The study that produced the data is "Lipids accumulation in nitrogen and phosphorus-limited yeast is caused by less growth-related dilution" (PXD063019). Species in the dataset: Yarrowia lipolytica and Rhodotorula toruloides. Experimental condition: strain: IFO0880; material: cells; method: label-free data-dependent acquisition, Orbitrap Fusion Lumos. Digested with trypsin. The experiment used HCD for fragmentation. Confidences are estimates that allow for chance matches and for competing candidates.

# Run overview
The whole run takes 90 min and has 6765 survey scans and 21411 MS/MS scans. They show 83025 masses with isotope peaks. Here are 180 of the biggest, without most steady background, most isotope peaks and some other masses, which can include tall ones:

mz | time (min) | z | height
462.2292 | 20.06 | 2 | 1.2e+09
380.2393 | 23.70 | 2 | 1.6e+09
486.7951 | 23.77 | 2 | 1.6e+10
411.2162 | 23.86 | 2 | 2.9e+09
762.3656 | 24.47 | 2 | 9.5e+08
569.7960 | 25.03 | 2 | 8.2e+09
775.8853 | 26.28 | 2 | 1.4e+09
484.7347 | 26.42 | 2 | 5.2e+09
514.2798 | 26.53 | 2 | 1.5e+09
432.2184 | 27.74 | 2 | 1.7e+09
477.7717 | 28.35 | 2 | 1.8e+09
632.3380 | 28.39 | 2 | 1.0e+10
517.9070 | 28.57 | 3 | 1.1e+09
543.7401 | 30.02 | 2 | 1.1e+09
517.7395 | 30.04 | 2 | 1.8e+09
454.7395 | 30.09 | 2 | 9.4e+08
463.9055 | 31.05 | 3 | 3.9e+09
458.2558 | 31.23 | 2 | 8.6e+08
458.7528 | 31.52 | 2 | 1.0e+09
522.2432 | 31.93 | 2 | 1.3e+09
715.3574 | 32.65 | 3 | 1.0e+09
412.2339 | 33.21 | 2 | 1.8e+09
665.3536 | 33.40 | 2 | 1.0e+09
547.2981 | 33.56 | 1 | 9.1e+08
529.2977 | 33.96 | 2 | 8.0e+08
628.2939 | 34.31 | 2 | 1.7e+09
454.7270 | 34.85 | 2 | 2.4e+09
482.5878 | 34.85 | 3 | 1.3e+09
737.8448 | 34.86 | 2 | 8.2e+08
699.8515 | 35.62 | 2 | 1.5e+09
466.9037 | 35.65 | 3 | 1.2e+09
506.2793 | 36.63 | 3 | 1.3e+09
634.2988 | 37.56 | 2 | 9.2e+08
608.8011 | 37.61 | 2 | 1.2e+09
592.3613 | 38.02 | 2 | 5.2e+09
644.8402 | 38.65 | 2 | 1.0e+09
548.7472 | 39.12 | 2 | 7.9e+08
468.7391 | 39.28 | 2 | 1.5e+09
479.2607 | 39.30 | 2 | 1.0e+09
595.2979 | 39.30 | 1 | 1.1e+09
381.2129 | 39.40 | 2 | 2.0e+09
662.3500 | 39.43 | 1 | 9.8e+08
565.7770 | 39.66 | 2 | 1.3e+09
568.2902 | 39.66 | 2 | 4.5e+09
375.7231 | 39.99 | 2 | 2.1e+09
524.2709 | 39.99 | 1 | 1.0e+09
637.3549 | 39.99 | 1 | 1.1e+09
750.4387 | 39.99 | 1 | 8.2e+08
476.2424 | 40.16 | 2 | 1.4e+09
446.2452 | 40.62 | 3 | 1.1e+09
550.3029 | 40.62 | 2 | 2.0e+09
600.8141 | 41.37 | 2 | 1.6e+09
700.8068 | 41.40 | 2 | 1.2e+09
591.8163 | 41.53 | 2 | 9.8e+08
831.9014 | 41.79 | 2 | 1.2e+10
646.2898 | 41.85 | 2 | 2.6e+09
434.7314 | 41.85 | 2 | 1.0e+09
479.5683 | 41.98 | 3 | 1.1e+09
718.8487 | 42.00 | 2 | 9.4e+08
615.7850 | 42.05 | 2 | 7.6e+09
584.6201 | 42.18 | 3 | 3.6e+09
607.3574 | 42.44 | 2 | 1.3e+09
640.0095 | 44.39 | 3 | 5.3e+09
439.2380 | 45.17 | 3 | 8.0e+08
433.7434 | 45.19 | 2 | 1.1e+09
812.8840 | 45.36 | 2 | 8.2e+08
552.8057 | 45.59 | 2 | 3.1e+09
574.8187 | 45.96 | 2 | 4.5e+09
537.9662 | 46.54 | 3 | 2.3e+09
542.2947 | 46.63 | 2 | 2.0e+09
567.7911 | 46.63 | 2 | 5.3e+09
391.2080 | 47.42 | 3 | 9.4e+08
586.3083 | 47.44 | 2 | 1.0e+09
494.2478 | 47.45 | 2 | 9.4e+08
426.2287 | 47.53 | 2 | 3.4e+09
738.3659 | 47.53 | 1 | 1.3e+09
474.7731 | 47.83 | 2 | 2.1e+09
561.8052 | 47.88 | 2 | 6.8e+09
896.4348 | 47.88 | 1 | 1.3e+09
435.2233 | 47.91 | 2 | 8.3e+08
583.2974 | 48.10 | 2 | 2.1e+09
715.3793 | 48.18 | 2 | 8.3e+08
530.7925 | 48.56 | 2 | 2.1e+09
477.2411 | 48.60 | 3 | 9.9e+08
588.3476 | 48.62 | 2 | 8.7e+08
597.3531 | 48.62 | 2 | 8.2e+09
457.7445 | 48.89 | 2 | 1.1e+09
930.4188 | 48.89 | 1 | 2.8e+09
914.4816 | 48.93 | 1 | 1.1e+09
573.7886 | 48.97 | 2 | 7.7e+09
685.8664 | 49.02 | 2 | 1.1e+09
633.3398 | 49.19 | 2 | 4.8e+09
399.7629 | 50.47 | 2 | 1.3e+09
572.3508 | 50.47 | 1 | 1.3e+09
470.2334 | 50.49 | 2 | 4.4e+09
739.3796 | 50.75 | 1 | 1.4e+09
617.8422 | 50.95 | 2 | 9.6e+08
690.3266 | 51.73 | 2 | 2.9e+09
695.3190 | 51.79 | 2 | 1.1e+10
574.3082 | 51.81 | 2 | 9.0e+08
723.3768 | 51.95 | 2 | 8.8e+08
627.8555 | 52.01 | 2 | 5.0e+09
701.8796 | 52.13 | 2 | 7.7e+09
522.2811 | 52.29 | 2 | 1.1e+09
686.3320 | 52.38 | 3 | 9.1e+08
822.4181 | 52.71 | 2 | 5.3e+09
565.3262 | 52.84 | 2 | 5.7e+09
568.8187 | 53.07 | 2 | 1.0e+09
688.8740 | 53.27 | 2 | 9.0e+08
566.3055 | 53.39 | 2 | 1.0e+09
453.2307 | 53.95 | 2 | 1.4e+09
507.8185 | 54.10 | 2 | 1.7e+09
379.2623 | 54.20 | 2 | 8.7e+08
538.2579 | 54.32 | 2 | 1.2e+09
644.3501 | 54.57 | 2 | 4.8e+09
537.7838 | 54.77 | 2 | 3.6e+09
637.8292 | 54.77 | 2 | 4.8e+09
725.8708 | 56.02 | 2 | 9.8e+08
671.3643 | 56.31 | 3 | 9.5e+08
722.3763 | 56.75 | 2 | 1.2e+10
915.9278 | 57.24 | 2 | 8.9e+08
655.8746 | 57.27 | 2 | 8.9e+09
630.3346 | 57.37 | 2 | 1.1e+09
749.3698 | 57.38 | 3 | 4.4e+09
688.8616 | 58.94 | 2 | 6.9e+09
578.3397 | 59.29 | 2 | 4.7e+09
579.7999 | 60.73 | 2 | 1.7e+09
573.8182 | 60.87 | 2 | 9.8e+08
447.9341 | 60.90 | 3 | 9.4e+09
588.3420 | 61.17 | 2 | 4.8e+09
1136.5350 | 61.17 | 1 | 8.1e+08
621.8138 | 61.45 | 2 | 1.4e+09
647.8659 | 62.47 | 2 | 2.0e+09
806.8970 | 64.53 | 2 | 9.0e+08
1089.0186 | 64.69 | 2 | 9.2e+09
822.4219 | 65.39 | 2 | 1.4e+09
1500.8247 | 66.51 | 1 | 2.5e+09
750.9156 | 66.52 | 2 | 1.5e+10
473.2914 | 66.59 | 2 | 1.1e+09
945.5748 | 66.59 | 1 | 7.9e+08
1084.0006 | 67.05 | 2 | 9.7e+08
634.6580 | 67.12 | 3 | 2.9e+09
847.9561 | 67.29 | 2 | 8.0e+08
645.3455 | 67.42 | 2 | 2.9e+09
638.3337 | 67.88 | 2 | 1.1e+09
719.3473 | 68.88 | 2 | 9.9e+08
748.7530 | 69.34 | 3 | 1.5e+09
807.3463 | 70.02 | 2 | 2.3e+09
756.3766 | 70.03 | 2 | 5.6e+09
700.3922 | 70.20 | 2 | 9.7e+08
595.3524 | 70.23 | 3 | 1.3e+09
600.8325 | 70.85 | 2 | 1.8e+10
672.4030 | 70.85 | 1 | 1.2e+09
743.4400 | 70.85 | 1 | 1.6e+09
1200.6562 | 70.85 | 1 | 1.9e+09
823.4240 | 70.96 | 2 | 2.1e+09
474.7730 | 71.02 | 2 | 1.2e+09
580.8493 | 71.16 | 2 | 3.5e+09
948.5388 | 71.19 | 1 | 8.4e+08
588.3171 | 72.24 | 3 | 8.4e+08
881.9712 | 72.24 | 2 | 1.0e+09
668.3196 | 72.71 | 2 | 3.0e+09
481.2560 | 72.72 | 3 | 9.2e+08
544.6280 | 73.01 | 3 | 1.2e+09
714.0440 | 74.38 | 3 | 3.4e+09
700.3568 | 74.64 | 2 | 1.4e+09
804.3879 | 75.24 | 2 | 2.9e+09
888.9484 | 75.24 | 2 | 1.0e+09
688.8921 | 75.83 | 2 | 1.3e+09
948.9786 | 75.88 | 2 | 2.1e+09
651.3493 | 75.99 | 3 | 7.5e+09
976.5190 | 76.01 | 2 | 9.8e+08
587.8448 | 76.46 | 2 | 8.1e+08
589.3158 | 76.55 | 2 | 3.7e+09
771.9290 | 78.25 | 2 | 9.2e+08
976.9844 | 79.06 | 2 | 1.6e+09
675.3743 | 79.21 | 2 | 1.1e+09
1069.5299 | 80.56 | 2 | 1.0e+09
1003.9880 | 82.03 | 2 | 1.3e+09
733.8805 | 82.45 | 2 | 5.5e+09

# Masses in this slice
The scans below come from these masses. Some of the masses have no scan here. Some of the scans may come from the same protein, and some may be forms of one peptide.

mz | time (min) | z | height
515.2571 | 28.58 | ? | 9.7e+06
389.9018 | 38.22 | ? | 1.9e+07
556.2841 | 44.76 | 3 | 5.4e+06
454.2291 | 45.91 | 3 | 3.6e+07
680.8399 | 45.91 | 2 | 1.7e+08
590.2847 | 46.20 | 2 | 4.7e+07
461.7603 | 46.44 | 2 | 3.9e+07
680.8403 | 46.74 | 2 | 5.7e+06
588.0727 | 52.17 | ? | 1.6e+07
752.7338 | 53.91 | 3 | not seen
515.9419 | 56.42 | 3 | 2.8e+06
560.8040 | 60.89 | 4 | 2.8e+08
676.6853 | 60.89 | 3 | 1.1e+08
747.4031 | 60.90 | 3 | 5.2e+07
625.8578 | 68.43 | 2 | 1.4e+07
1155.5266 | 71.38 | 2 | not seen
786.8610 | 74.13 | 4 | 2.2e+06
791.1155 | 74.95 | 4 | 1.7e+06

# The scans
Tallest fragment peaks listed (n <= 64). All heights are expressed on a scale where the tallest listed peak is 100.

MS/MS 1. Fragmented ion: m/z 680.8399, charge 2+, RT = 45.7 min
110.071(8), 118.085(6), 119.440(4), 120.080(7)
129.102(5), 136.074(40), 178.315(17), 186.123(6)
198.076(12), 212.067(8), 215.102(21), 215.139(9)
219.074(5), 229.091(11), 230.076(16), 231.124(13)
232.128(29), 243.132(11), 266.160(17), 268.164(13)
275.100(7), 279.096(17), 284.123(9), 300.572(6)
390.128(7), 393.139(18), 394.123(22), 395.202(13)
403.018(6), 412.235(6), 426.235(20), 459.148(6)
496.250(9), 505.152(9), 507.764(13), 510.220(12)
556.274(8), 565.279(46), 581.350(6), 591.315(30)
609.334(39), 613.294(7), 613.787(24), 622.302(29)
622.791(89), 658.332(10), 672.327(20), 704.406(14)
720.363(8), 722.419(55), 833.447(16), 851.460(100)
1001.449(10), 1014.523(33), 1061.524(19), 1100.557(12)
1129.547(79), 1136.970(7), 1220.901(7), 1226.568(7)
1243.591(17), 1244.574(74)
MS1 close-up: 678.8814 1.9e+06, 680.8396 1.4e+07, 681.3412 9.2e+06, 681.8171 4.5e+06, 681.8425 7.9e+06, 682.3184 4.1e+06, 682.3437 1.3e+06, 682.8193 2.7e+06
Assignment: KHETILEYDNV
Reliability: tentative, 50%
Could also be: KHETIIEYDNV, tentative, 50%
Leucine and isoleucine cannot be told apart here.
Explained peaks, assuming the first: Imm-H 110.07, y1 118.09, Imm-Y 136.07, y2-17 215.10, TI internal 215.14, DN internal 230.08, y2 232.13, LE internal 243.13, b2 266.16, YD internal 279.10, YDN internal 393.14, b3 395.20, b7(2+) 426.24, b4 496.25, b8(2+) 507.76, y4 510.22, b9-18(2+) 556.27, b9(2+) 565.28, b5 609.33, b10-18(2+) 613.29, b10-17(2+) 613.79, b10(2+) 622.30, precursor-17(2+) 672.33, b6-18 704.41, b6 722.42, b7-18 833.45, b7 851.46, b8 1014.52, b9 1129.55, b10-17 1226.57, b10 1243.59

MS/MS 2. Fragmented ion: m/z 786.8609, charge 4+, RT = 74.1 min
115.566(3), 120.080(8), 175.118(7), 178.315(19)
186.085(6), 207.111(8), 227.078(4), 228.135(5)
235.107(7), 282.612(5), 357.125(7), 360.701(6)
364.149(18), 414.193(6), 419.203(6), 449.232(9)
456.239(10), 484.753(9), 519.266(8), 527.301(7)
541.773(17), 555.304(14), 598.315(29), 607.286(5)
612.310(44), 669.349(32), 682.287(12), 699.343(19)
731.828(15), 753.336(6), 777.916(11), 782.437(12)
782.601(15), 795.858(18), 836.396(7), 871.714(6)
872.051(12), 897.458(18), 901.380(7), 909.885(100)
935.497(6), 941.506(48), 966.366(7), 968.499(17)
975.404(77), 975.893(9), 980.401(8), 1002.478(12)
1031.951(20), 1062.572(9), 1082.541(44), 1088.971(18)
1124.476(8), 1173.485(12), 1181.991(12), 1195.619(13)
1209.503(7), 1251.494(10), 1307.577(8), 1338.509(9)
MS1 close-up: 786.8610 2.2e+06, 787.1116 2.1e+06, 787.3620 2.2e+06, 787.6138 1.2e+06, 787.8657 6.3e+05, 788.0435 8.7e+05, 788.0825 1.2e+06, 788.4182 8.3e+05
Assignment: RAPMVNLDANLMC[+125.0477]QVC[+125.0477]NQGHSPPENR
Reliability: confident, 99%
Explained peaks: y1 175.12, AN internal 186.09, NL internal 228.14, C[+125.0477]Q internal 357.13, HSPP internal 419.20, b8(2+) 449.23, b4 456.24, b9(2+) 484.75, b10(2+) 541.77, b5 555.30, b11(2+) 598.32, y5 612.31, b6 669.35, y11(2+) 682.29, y6 699.34, y12(2+) 731.83, b7 782.44, precursor-17(4+) 782.60, y13(2+) 795.86, y7 836.40, b8 897.46, y14-17(2+) 901.38, y14(2+) 909.89, b9 968.50, y15(2+) 975.40, y16(2+) 1031.95, b10 1082.54, y17(2+) 1088.97, y18(2+) 1124.48, y19-17(2+) 1173.49, y19(2+) 1181.99, b11 1195.62

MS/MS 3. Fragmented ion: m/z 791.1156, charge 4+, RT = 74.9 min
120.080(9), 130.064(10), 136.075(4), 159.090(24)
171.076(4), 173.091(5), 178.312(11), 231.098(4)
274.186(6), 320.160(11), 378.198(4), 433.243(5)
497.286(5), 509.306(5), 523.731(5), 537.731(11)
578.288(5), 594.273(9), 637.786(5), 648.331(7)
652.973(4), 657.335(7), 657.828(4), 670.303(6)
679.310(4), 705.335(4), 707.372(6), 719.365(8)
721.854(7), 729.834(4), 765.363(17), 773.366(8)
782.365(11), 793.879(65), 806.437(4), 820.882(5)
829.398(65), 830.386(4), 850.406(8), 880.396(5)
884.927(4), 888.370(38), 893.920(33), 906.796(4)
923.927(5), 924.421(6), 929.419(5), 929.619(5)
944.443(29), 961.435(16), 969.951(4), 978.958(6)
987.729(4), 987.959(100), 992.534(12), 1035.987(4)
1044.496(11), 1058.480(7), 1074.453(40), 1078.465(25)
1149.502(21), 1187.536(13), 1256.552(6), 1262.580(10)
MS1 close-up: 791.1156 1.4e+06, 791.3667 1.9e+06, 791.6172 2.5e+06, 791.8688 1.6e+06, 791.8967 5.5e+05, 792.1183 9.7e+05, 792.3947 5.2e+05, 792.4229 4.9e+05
Assignment: VPDGAEGFDWLSTEAGSESAGREFESFRK
Reliability: fairly confident, 90%
Explained peaks: Imm-F 120.08, Imm-W 159.09, TE internal 231.10, y11-18(2+) 648.33, y11(2+) 657.34, y12(2+) 721.85, y13(2+) 765.36, y14(2+) 793.88, y15-17(2+) 820.88, y15(2+) 829.40, b9 888.37, y16(2+) 893.92, y17(2+) 944.44, y18-18(2+) 978.96, y18(2+) 987.96, y19-17(2+) 1035.99, y19(2+) 1044.50, b10 1074.45, b11 1187.54, b12-18 1256.55

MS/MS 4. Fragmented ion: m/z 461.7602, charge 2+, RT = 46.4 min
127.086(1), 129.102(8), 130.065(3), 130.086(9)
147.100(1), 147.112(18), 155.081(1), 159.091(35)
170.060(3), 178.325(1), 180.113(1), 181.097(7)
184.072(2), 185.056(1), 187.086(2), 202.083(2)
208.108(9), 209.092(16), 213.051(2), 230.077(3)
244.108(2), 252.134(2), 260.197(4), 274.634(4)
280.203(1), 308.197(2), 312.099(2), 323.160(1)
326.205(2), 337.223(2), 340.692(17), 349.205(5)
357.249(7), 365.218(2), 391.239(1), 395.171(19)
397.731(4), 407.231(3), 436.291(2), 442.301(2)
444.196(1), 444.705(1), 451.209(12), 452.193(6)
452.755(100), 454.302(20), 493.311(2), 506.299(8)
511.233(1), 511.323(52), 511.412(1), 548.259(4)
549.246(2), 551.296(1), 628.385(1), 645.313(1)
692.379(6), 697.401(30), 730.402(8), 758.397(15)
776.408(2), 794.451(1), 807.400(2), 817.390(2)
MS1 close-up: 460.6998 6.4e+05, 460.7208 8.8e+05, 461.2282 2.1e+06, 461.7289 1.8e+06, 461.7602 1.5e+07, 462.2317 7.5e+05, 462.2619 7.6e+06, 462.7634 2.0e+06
Assignment: QPWGPPLK
Reliability: confident, 99%
Explained peaks: GP-28 internal 127.09, y1-18 129.10, y1-17 130.09, y1 147.11, GP internal 155.08, Imm-W 159.09, b2-18 208.11, b2-17 209.09, WG internal 244.11, GPP internal 252.13, y2 260.20, PPL internal 308.20, y6-17(2+) 340.69, y6(2+) 349.21, y3 357.25, GPPL internal 365.22, b3-17 395.17, y7(2+) 397.73, y4-18 436.29, b4-18 451.21, b4-17 452.19, precursor-18(2+) 452.76, y4 454.30, y5 511.32, b5-18 548.26, b5-17 549.25, b6-18 645.31, y6 697.40, b7-18 758.40, b7 776.41, y7 794.45

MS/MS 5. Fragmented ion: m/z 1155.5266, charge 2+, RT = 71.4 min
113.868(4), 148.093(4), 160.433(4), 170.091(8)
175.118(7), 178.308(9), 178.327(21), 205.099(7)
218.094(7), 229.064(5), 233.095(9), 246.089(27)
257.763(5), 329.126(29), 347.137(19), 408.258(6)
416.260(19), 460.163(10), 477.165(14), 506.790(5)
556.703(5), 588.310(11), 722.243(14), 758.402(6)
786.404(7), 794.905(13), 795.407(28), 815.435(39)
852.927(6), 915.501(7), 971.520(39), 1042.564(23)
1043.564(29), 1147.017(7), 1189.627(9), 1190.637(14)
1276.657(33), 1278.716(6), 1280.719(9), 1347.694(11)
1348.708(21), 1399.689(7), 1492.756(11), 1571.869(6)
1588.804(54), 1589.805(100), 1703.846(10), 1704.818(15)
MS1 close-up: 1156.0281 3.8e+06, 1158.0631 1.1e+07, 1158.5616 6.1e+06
Assignment: NMTMEDPGSASFAGVGGLGDQIR
Reliability: confident, 99%
Explained peaks: y1 175.12, MT-28 internal 205.10, a2 218.09, b2-17 229.06, MT internal 233.10, b2 246.09, b3-18 329.13, b3 347.14, y3 416.26, b4-18 460.16, TMED internal 477.17, y5 588.31, b6 722.24, y7 758.40, y17(2+) 794.91, y8 815.44, y10 971.52, y11 1042.56, y11 iso1 1043.56, precursor-17(2+) 1147.02, y12 1189.63, y13 1276.66, y14 1347.69, y17 1588.80, y17 iso1 1589.81, y18 1703.85

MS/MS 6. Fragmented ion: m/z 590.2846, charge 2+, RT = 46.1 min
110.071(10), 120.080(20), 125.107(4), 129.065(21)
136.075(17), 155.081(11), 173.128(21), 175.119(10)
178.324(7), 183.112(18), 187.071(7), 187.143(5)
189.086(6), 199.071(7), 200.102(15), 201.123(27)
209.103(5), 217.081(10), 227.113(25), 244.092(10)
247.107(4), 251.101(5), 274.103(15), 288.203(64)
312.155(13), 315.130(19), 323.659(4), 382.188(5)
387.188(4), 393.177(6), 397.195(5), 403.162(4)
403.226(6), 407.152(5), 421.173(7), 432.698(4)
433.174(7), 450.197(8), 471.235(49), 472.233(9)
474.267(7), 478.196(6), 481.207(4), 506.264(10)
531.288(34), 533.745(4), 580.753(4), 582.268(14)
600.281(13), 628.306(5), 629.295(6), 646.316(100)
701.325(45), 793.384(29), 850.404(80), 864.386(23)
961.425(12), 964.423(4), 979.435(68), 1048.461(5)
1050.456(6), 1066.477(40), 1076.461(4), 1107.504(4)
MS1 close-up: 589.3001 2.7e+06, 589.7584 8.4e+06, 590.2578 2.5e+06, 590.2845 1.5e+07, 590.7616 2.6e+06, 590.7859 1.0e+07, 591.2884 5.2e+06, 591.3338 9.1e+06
Assignment: LSEGFN[+0.9840]GADLR
Reliability: confident, 99%
Explained peaks: Imm-F 120.08, GA internal 129.07, a2 173.13, y1 175.12, b2-18 183.11, EG internal 187.07, SE-28 internal 189.09, SE-18 internal 199.07, b2 201.12, SE internal 217.08, N[+0.9840]GA internal 244.09, SEG internal 274.10, y2 288.20, b3-18 312.16, y6(2+) 323.66, b4 387.19, y7(2+) 397.20, y3 403.23, SEGF internal 421.17, y4 474.27, y5 531.29, y10(2+) 533.75, y6-18 628.31, y6-17 629.30, y6 646.32, y7 793.38, y8 850.40, y10-18 1048.46, y10 1066.48

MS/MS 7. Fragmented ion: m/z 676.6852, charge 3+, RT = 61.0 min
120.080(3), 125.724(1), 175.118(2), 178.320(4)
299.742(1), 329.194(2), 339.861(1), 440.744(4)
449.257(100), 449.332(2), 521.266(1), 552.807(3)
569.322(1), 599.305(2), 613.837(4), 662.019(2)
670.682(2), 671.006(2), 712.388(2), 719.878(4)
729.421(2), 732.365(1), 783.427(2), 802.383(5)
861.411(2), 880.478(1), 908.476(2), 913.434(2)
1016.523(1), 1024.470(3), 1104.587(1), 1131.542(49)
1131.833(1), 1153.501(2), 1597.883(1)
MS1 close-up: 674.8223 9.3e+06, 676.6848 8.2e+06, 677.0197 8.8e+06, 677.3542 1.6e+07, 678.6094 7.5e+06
Assignment: FATNRPDTLDPALMRPGR
Reliability: fairly confident, 90%
Explained peaks: Imm-F 120.08, y1 175.12, y3 329.19, y8-17(2+) 440.74, y8(2+) 449.26, PALMR internal 569.32, y5-17 599.31, y11(2+) 613.84, precursor-18(3+) 670.68, precursor-17(3+) 671.01, y6-17 712.39, y13(2+) 719.88, y6 729.42, y7-17 783.43, b7 802.38, y8-17 880.48, b9 1016.52, b10 1131.54

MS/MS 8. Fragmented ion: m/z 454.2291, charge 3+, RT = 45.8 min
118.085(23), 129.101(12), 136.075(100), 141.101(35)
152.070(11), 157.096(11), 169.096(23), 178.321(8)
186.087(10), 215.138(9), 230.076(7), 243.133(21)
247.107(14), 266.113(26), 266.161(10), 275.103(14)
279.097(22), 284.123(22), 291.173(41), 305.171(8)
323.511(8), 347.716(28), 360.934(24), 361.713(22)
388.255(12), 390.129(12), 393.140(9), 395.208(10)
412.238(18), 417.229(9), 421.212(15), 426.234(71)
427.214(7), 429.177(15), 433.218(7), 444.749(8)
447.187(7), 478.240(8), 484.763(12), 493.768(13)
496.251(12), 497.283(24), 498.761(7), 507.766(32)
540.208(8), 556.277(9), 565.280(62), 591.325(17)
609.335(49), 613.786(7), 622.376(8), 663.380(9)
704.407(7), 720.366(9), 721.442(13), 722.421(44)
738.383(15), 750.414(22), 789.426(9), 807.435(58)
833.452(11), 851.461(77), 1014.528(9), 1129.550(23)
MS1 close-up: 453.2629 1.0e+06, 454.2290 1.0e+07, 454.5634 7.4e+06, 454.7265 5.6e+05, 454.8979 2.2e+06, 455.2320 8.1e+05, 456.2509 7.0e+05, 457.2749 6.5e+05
Assignment: KHETILEYDNV
Reliability: tentative, 50%
Could also be: KHETIIEYDNV, tentative, 50%
Leucine and isoleucine cannot be told apart here.
Explained peaks, assuming the first: y1 118.09, Imm-Y 136.08, TI internal 215.14, DN internal 230.08, LE internal 243.13, b2 266.16, YD internal 279.10, b5(2+) 305.17, b6(2+) 361.71, YDN internal 393.14, b7-18(2+) 417.23, b7(2+) 426.23, b4-18 478.24, b4 496.25, b8-18(2+) 498.76, b8(2+) 507.77, b9-18(2+) 556.28, b9(2+) 565.28, b5-18 591.33, b5 609.34, b10-17(2+) 613.79, b6-18 704.41, b6 722.42, b7-18 833.45, b7 851.46, b8 1014.53, b9 1129.55

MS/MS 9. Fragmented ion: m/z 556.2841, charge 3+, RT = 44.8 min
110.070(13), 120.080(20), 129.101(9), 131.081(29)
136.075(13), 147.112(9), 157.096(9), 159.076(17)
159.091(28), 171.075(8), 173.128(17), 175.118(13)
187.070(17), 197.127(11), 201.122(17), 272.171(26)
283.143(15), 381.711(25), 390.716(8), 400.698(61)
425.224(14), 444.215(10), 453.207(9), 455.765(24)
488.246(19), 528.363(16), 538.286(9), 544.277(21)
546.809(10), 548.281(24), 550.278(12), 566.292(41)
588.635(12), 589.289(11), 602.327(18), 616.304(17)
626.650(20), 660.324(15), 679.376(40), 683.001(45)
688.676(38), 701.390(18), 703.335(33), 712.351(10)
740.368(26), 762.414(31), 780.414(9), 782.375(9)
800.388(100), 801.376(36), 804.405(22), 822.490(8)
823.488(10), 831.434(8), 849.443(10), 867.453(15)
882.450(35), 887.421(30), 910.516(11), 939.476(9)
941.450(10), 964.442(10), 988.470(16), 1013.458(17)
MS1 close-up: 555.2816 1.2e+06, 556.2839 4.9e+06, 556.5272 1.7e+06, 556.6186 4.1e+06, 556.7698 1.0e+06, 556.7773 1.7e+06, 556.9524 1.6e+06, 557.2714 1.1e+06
Assignment: HLDSLLTSPSQSEPR
Reliability: confident, 99%
Explained peaks: Imm-H 110.07, SL-28 internal 173.13, y1 175.12, SL internal 201.12, y2 272.17, b7-18(2+) 381.71, b7(2+) 390.72, y7(2+) 400.70, b8-18(2+) 425.22, y8(2+) 444.22, b4 453.21, y4 488.25, b5-18 548.28, precursor-18(3+) 550.28, b5 566.29, y5 616.30, b6 679.38, y6 703.34, b7-18 762.41, y7-18 782.38, y7 800.39, b8-18 849.44, b8 867.45, y8 887.42, y9 988.47

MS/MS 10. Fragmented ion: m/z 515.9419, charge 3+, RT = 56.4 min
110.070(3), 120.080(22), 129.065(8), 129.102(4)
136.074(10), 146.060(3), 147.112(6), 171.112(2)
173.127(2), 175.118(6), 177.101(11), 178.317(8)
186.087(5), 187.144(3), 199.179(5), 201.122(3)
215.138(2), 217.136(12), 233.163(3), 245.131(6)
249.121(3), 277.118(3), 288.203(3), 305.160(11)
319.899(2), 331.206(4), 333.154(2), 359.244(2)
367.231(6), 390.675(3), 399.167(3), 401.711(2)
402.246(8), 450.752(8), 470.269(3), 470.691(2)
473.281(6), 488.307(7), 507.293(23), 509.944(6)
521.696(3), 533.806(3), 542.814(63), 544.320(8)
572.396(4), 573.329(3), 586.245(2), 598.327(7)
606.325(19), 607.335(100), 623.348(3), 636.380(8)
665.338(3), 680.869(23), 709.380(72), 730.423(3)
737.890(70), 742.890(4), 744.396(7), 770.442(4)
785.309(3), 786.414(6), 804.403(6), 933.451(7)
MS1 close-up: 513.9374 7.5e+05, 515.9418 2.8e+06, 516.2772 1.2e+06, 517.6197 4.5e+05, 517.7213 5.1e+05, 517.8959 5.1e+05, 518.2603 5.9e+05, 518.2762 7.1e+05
Assignment: AGGFEALRAEAAAVGR
Reliability: confident, 99%
Explained peaks: Imm-F 120.08, b2 129.07, AV internal 171.11, y1 175.12, b3 186.09, FE-28 internal 249.12, FE internal 277.12, a4 305.16, y3 331.21, b4 333.15, b8(2+) 401.71, y4 402.25, y9(2+) 450.75, EALR internal 470.27, y5 473.28, y10(2+) 507.29, precursor-18(3+) 509.94, y11-18(2+) 533.81, y11(2+) 542.81, y6 544.32, y12-18(2+) 598.33, y12(2+) 607.34, y13(2+) 680.87, y14(2+) 709.38, y15(2+) 737.89, y8 744.40

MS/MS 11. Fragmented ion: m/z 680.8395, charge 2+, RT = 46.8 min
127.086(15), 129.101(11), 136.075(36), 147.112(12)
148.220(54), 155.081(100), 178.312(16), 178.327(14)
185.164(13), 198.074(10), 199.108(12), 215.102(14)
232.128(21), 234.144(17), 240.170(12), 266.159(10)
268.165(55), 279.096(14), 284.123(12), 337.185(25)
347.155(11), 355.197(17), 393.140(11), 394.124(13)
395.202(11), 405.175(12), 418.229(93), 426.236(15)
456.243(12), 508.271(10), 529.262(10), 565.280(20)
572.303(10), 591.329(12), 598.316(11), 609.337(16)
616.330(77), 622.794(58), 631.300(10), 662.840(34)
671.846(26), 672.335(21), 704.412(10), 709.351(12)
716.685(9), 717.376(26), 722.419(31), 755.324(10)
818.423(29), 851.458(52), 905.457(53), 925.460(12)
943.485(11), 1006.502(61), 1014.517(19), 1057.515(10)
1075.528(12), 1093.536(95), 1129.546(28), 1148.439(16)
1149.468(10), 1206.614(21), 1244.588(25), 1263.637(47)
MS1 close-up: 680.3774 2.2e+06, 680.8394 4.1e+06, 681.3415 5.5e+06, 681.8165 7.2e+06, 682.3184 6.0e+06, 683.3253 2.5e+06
Assignment: KHETILEYDNV
Reliability: tentative, 50%
Could also be: KHETIIEYDNV, tentative, 50%
Leucine and isoleucine cannot be told apart here.
Explained peaks, assuming the first: Imm-Y 136.08, y2-17 215.10, y2 232.13, b2 266.16, y3 347.16, YDN internal 393.14, b3 395.20, b7(2+) 426.24, b9(2+) 565.28, b5-18 591.33, b5 609.34, precursor-18(2+) 671.85, precursor-17(2+) 672.34, b6-18 704.41, b6 722.42, b7 851.46, b8 1014.52, b9 1129.55

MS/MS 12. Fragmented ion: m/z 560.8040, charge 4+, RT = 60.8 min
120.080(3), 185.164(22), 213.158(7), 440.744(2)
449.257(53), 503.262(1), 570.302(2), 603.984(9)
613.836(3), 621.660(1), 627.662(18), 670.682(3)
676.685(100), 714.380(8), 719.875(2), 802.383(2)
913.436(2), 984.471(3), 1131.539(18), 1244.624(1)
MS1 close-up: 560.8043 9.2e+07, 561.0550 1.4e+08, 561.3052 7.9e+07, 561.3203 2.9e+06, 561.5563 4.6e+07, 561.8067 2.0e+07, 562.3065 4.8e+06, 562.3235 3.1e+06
Relative to scan 7, this peptide measures about 212.15 Da heavier. The two peak together, so the shorter may have broken off the longer in the ion source. Recurring here: scan 7's y8(2+), y11(2+) and y13(2+).
Assignment: VIFATNRPDTLDPALMRPGR
Reliability: fairly confident, 90%
Explained peaks: Imm-F 120.08, a2 185.16, b2 213.16, y8-17(2+) 440.74, y8(2+) 449.26, y15(3+) 570.30, y16(3+) 603.98, y11(2+) 613.84, y17(3+) 627.66, y18(3+) 676.69, y19(3+) 714.38, y13(2+) 719.88

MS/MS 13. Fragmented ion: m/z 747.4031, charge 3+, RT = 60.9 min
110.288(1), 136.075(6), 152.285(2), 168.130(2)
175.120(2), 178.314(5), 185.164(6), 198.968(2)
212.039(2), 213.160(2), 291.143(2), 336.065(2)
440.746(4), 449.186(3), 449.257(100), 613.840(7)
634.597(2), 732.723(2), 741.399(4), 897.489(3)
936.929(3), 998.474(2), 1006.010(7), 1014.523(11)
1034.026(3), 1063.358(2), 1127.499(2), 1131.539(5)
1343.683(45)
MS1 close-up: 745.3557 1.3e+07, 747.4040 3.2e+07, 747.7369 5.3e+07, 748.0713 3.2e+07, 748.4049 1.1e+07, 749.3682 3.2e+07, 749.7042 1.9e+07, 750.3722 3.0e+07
Same neutral mass as scan 12, in a different charge state and at about the same time. Shared peaks include scan 12's b2, y8(2+) and y11(2+).
Assignment: VIFATNRPDTLDPALMRPGR
Reliability: tentative, 60%
Could also be: something else, tentative, 40%
Explained peaks: y1 175.12, a2 185.16, b2 213.16, y8-17(2+) 440.75, y8(2+) 449.26, y11(2+) 613.84, precursor-18(3+) 741.40, y18-17(2+) 1006.01, b9 1014.52, b12 1343.68

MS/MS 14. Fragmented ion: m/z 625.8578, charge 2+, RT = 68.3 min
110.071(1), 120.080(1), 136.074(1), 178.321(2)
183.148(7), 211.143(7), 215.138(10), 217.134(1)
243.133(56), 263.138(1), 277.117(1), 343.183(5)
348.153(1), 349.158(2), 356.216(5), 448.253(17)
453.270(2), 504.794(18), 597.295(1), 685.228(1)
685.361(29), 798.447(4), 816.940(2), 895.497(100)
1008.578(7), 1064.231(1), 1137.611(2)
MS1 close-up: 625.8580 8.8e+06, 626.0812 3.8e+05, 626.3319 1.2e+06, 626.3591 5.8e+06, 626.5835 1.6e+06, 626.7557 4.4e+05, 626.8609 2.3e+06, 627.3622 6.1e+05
Assignment: IEIPLPNEVAR
Reliability: confident, 99%
Explained peaks: IP-28 internal 183.15, IP internal 211.14, a2 215.14, b2 243.13, y6(2+) 343.18, b3 356.22, y8(2+) 448.25, b4 453.27, y9(2+) 504.79, y6 685.36, y7 798.45, y8 895.50, y9 1008.58

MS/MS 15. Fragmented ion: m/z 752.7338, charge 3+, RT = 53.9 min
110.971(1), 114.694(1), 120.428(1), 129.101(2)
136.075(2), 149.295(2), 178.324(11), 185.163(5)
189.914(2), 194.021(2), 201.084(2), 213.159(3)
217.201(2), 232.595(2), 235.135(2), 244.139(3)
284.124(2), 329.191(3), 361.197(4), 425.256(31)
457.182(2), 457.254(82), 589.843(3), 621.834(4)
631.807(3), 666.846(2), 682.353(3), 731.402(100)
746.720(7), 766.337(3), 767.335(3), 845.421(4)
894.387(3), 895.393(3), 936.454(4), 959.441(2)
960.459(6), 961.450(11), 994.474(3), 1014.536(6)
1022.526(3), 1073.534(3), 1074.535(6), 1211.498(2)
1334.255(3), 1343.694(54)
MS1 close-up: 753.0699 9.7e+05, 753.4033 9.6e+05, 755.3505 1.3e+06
Against scan 12, the neutral mass is about 15.99 Da heavier. The peaks in common include that scan's b2. Shifted by that mass, divided by the ion's charge: scan 12's y8(2+) to 457.25, y11(2+) to 621.83.
Assignment: VIFATNRPDTLDPALM[+15.9949]RPGR
Reliability: tentative, 60%
Could also be: something else, tentative, 40%
Explained peaks: a2 185.16, b2 213.16, DPA internal 284.12, y3 329.19, y8-64(2+) 425.26, y8(2+) 457.25, y11(2+) 621.83, precursor-64(3+) 731.40, b9 1014.54, y18(2+) 1022.53, b12 1343.69

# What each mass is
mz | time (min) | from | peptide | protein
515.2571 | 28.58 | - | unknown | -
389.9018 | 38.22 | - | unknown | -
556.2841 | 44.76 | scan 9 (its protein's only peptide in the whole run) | HLDSLLTSPSQSEPR | GPI ethanolamine phosphate transferase 2 (A0A0K3CEC3) (rests on one peptide)
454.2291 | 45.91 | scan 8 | KHETILEYDNV (I or L uncertain) | ATP-dependent 26S proteasome regulatory subunit (A0A0K3CHI5)
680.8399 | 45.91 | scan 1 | KHETILEYDNV (I or L uncertain) | ATP-dependent 26S proteasome regulatory subunit (A0A0K3CHI5)
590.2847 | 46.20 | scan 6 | LSEGFN[+0.9840]GADLR | ATP-dependent 26S proteasome regulatory subunit (A0A0K3CHI5)
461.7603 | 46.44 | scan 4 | QPWGPPLK | Nucleolar protein 16 (A0A0K3CCA9)
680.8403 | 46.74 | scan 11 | KHETILEYDNV (I or L uncertain) | ATP-dependent 26S proteasome regulatory subunit (A0A0K3CHI5)
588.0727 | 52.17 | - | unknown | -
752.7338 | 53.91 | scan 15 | VIFATNRPDTLDPALM[+15.9949]RPGR (uncertain) | ATP-dependent 26S proteasome regulatory subunit (A0A0K3CHI5), if the peptide is right
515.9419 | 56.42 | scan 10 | AGGFEALRAEAAAVGR | Nucleolar protein 16 (A0A0K3CCA9)
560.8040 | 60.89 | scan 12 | VIFATNRPDTLDPALMRPGR | ATP-dependent 26S proteasome regulatory subunit (A0A0K3CHI5)
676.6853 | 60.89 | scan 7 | FATNRPDTLDPALMRPGR | ATP-dependent 26S proteasome regulatory subunit (A0A0K3CHI5)
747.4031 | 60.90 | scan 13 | VIFATNRPDTLDPALMRPGR (uncertain) | ATP-dependent 26S proteasome regulatory subunit (A0A0K3CHI5), if the peptide is right
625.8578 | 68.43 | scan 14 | IEIPLPNEVAR | ATP-dependent 26S proteasome regulatory subunit (A0A0K3CHI5)
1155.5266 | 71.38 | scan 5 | NMTMEDPGSASFAGVGGLGDQIR | ATP-dependent 26S proteasome regulatory subunit (A0A0K3CHI5)
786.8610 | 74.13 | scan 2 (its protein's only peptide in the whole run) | RAPMVNLDANLMC[+125.0477]QVC[+125.0477]NQGHSPPENR | FGENESH: predicted gene_15.107 protein (A0A0K3CR67) (rests on one peptide)
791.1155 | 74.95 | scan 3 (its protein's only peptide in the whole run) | VPDGAEGFDWLSTEAGSESAGREFESFRK | BY PROTMAP: gi|342321633|gb|EGU13566.1| Nitrilase/cyanide hydratase and apolipoprotein N-acyltransferase [Rhodotorula glutinis ATCC 204091] (A0A0K3CMD6) (rests on one peptide)

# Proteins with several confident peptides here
- Scans 1, 5, 6, 7, 8, 11, 12 and 14: 6 peptides of ATP-dependent 26S proteasome regulatory subunit (FGENESH: predicted gene_7.338, A0A0K3CHI5). These scans cover residues 135-157, 289-308, 313-323, 348-358 and 393-403 of its 403 residues. Scans 13 and 15 may belong here too.
- Scans 4 and 10: 2 peptides of Nucleolar protein 16 (FGENESH: predicted gene_4.180, A0A0K3CCA9). These scans cover residues 186-193 and 297-312 of its 313 residues.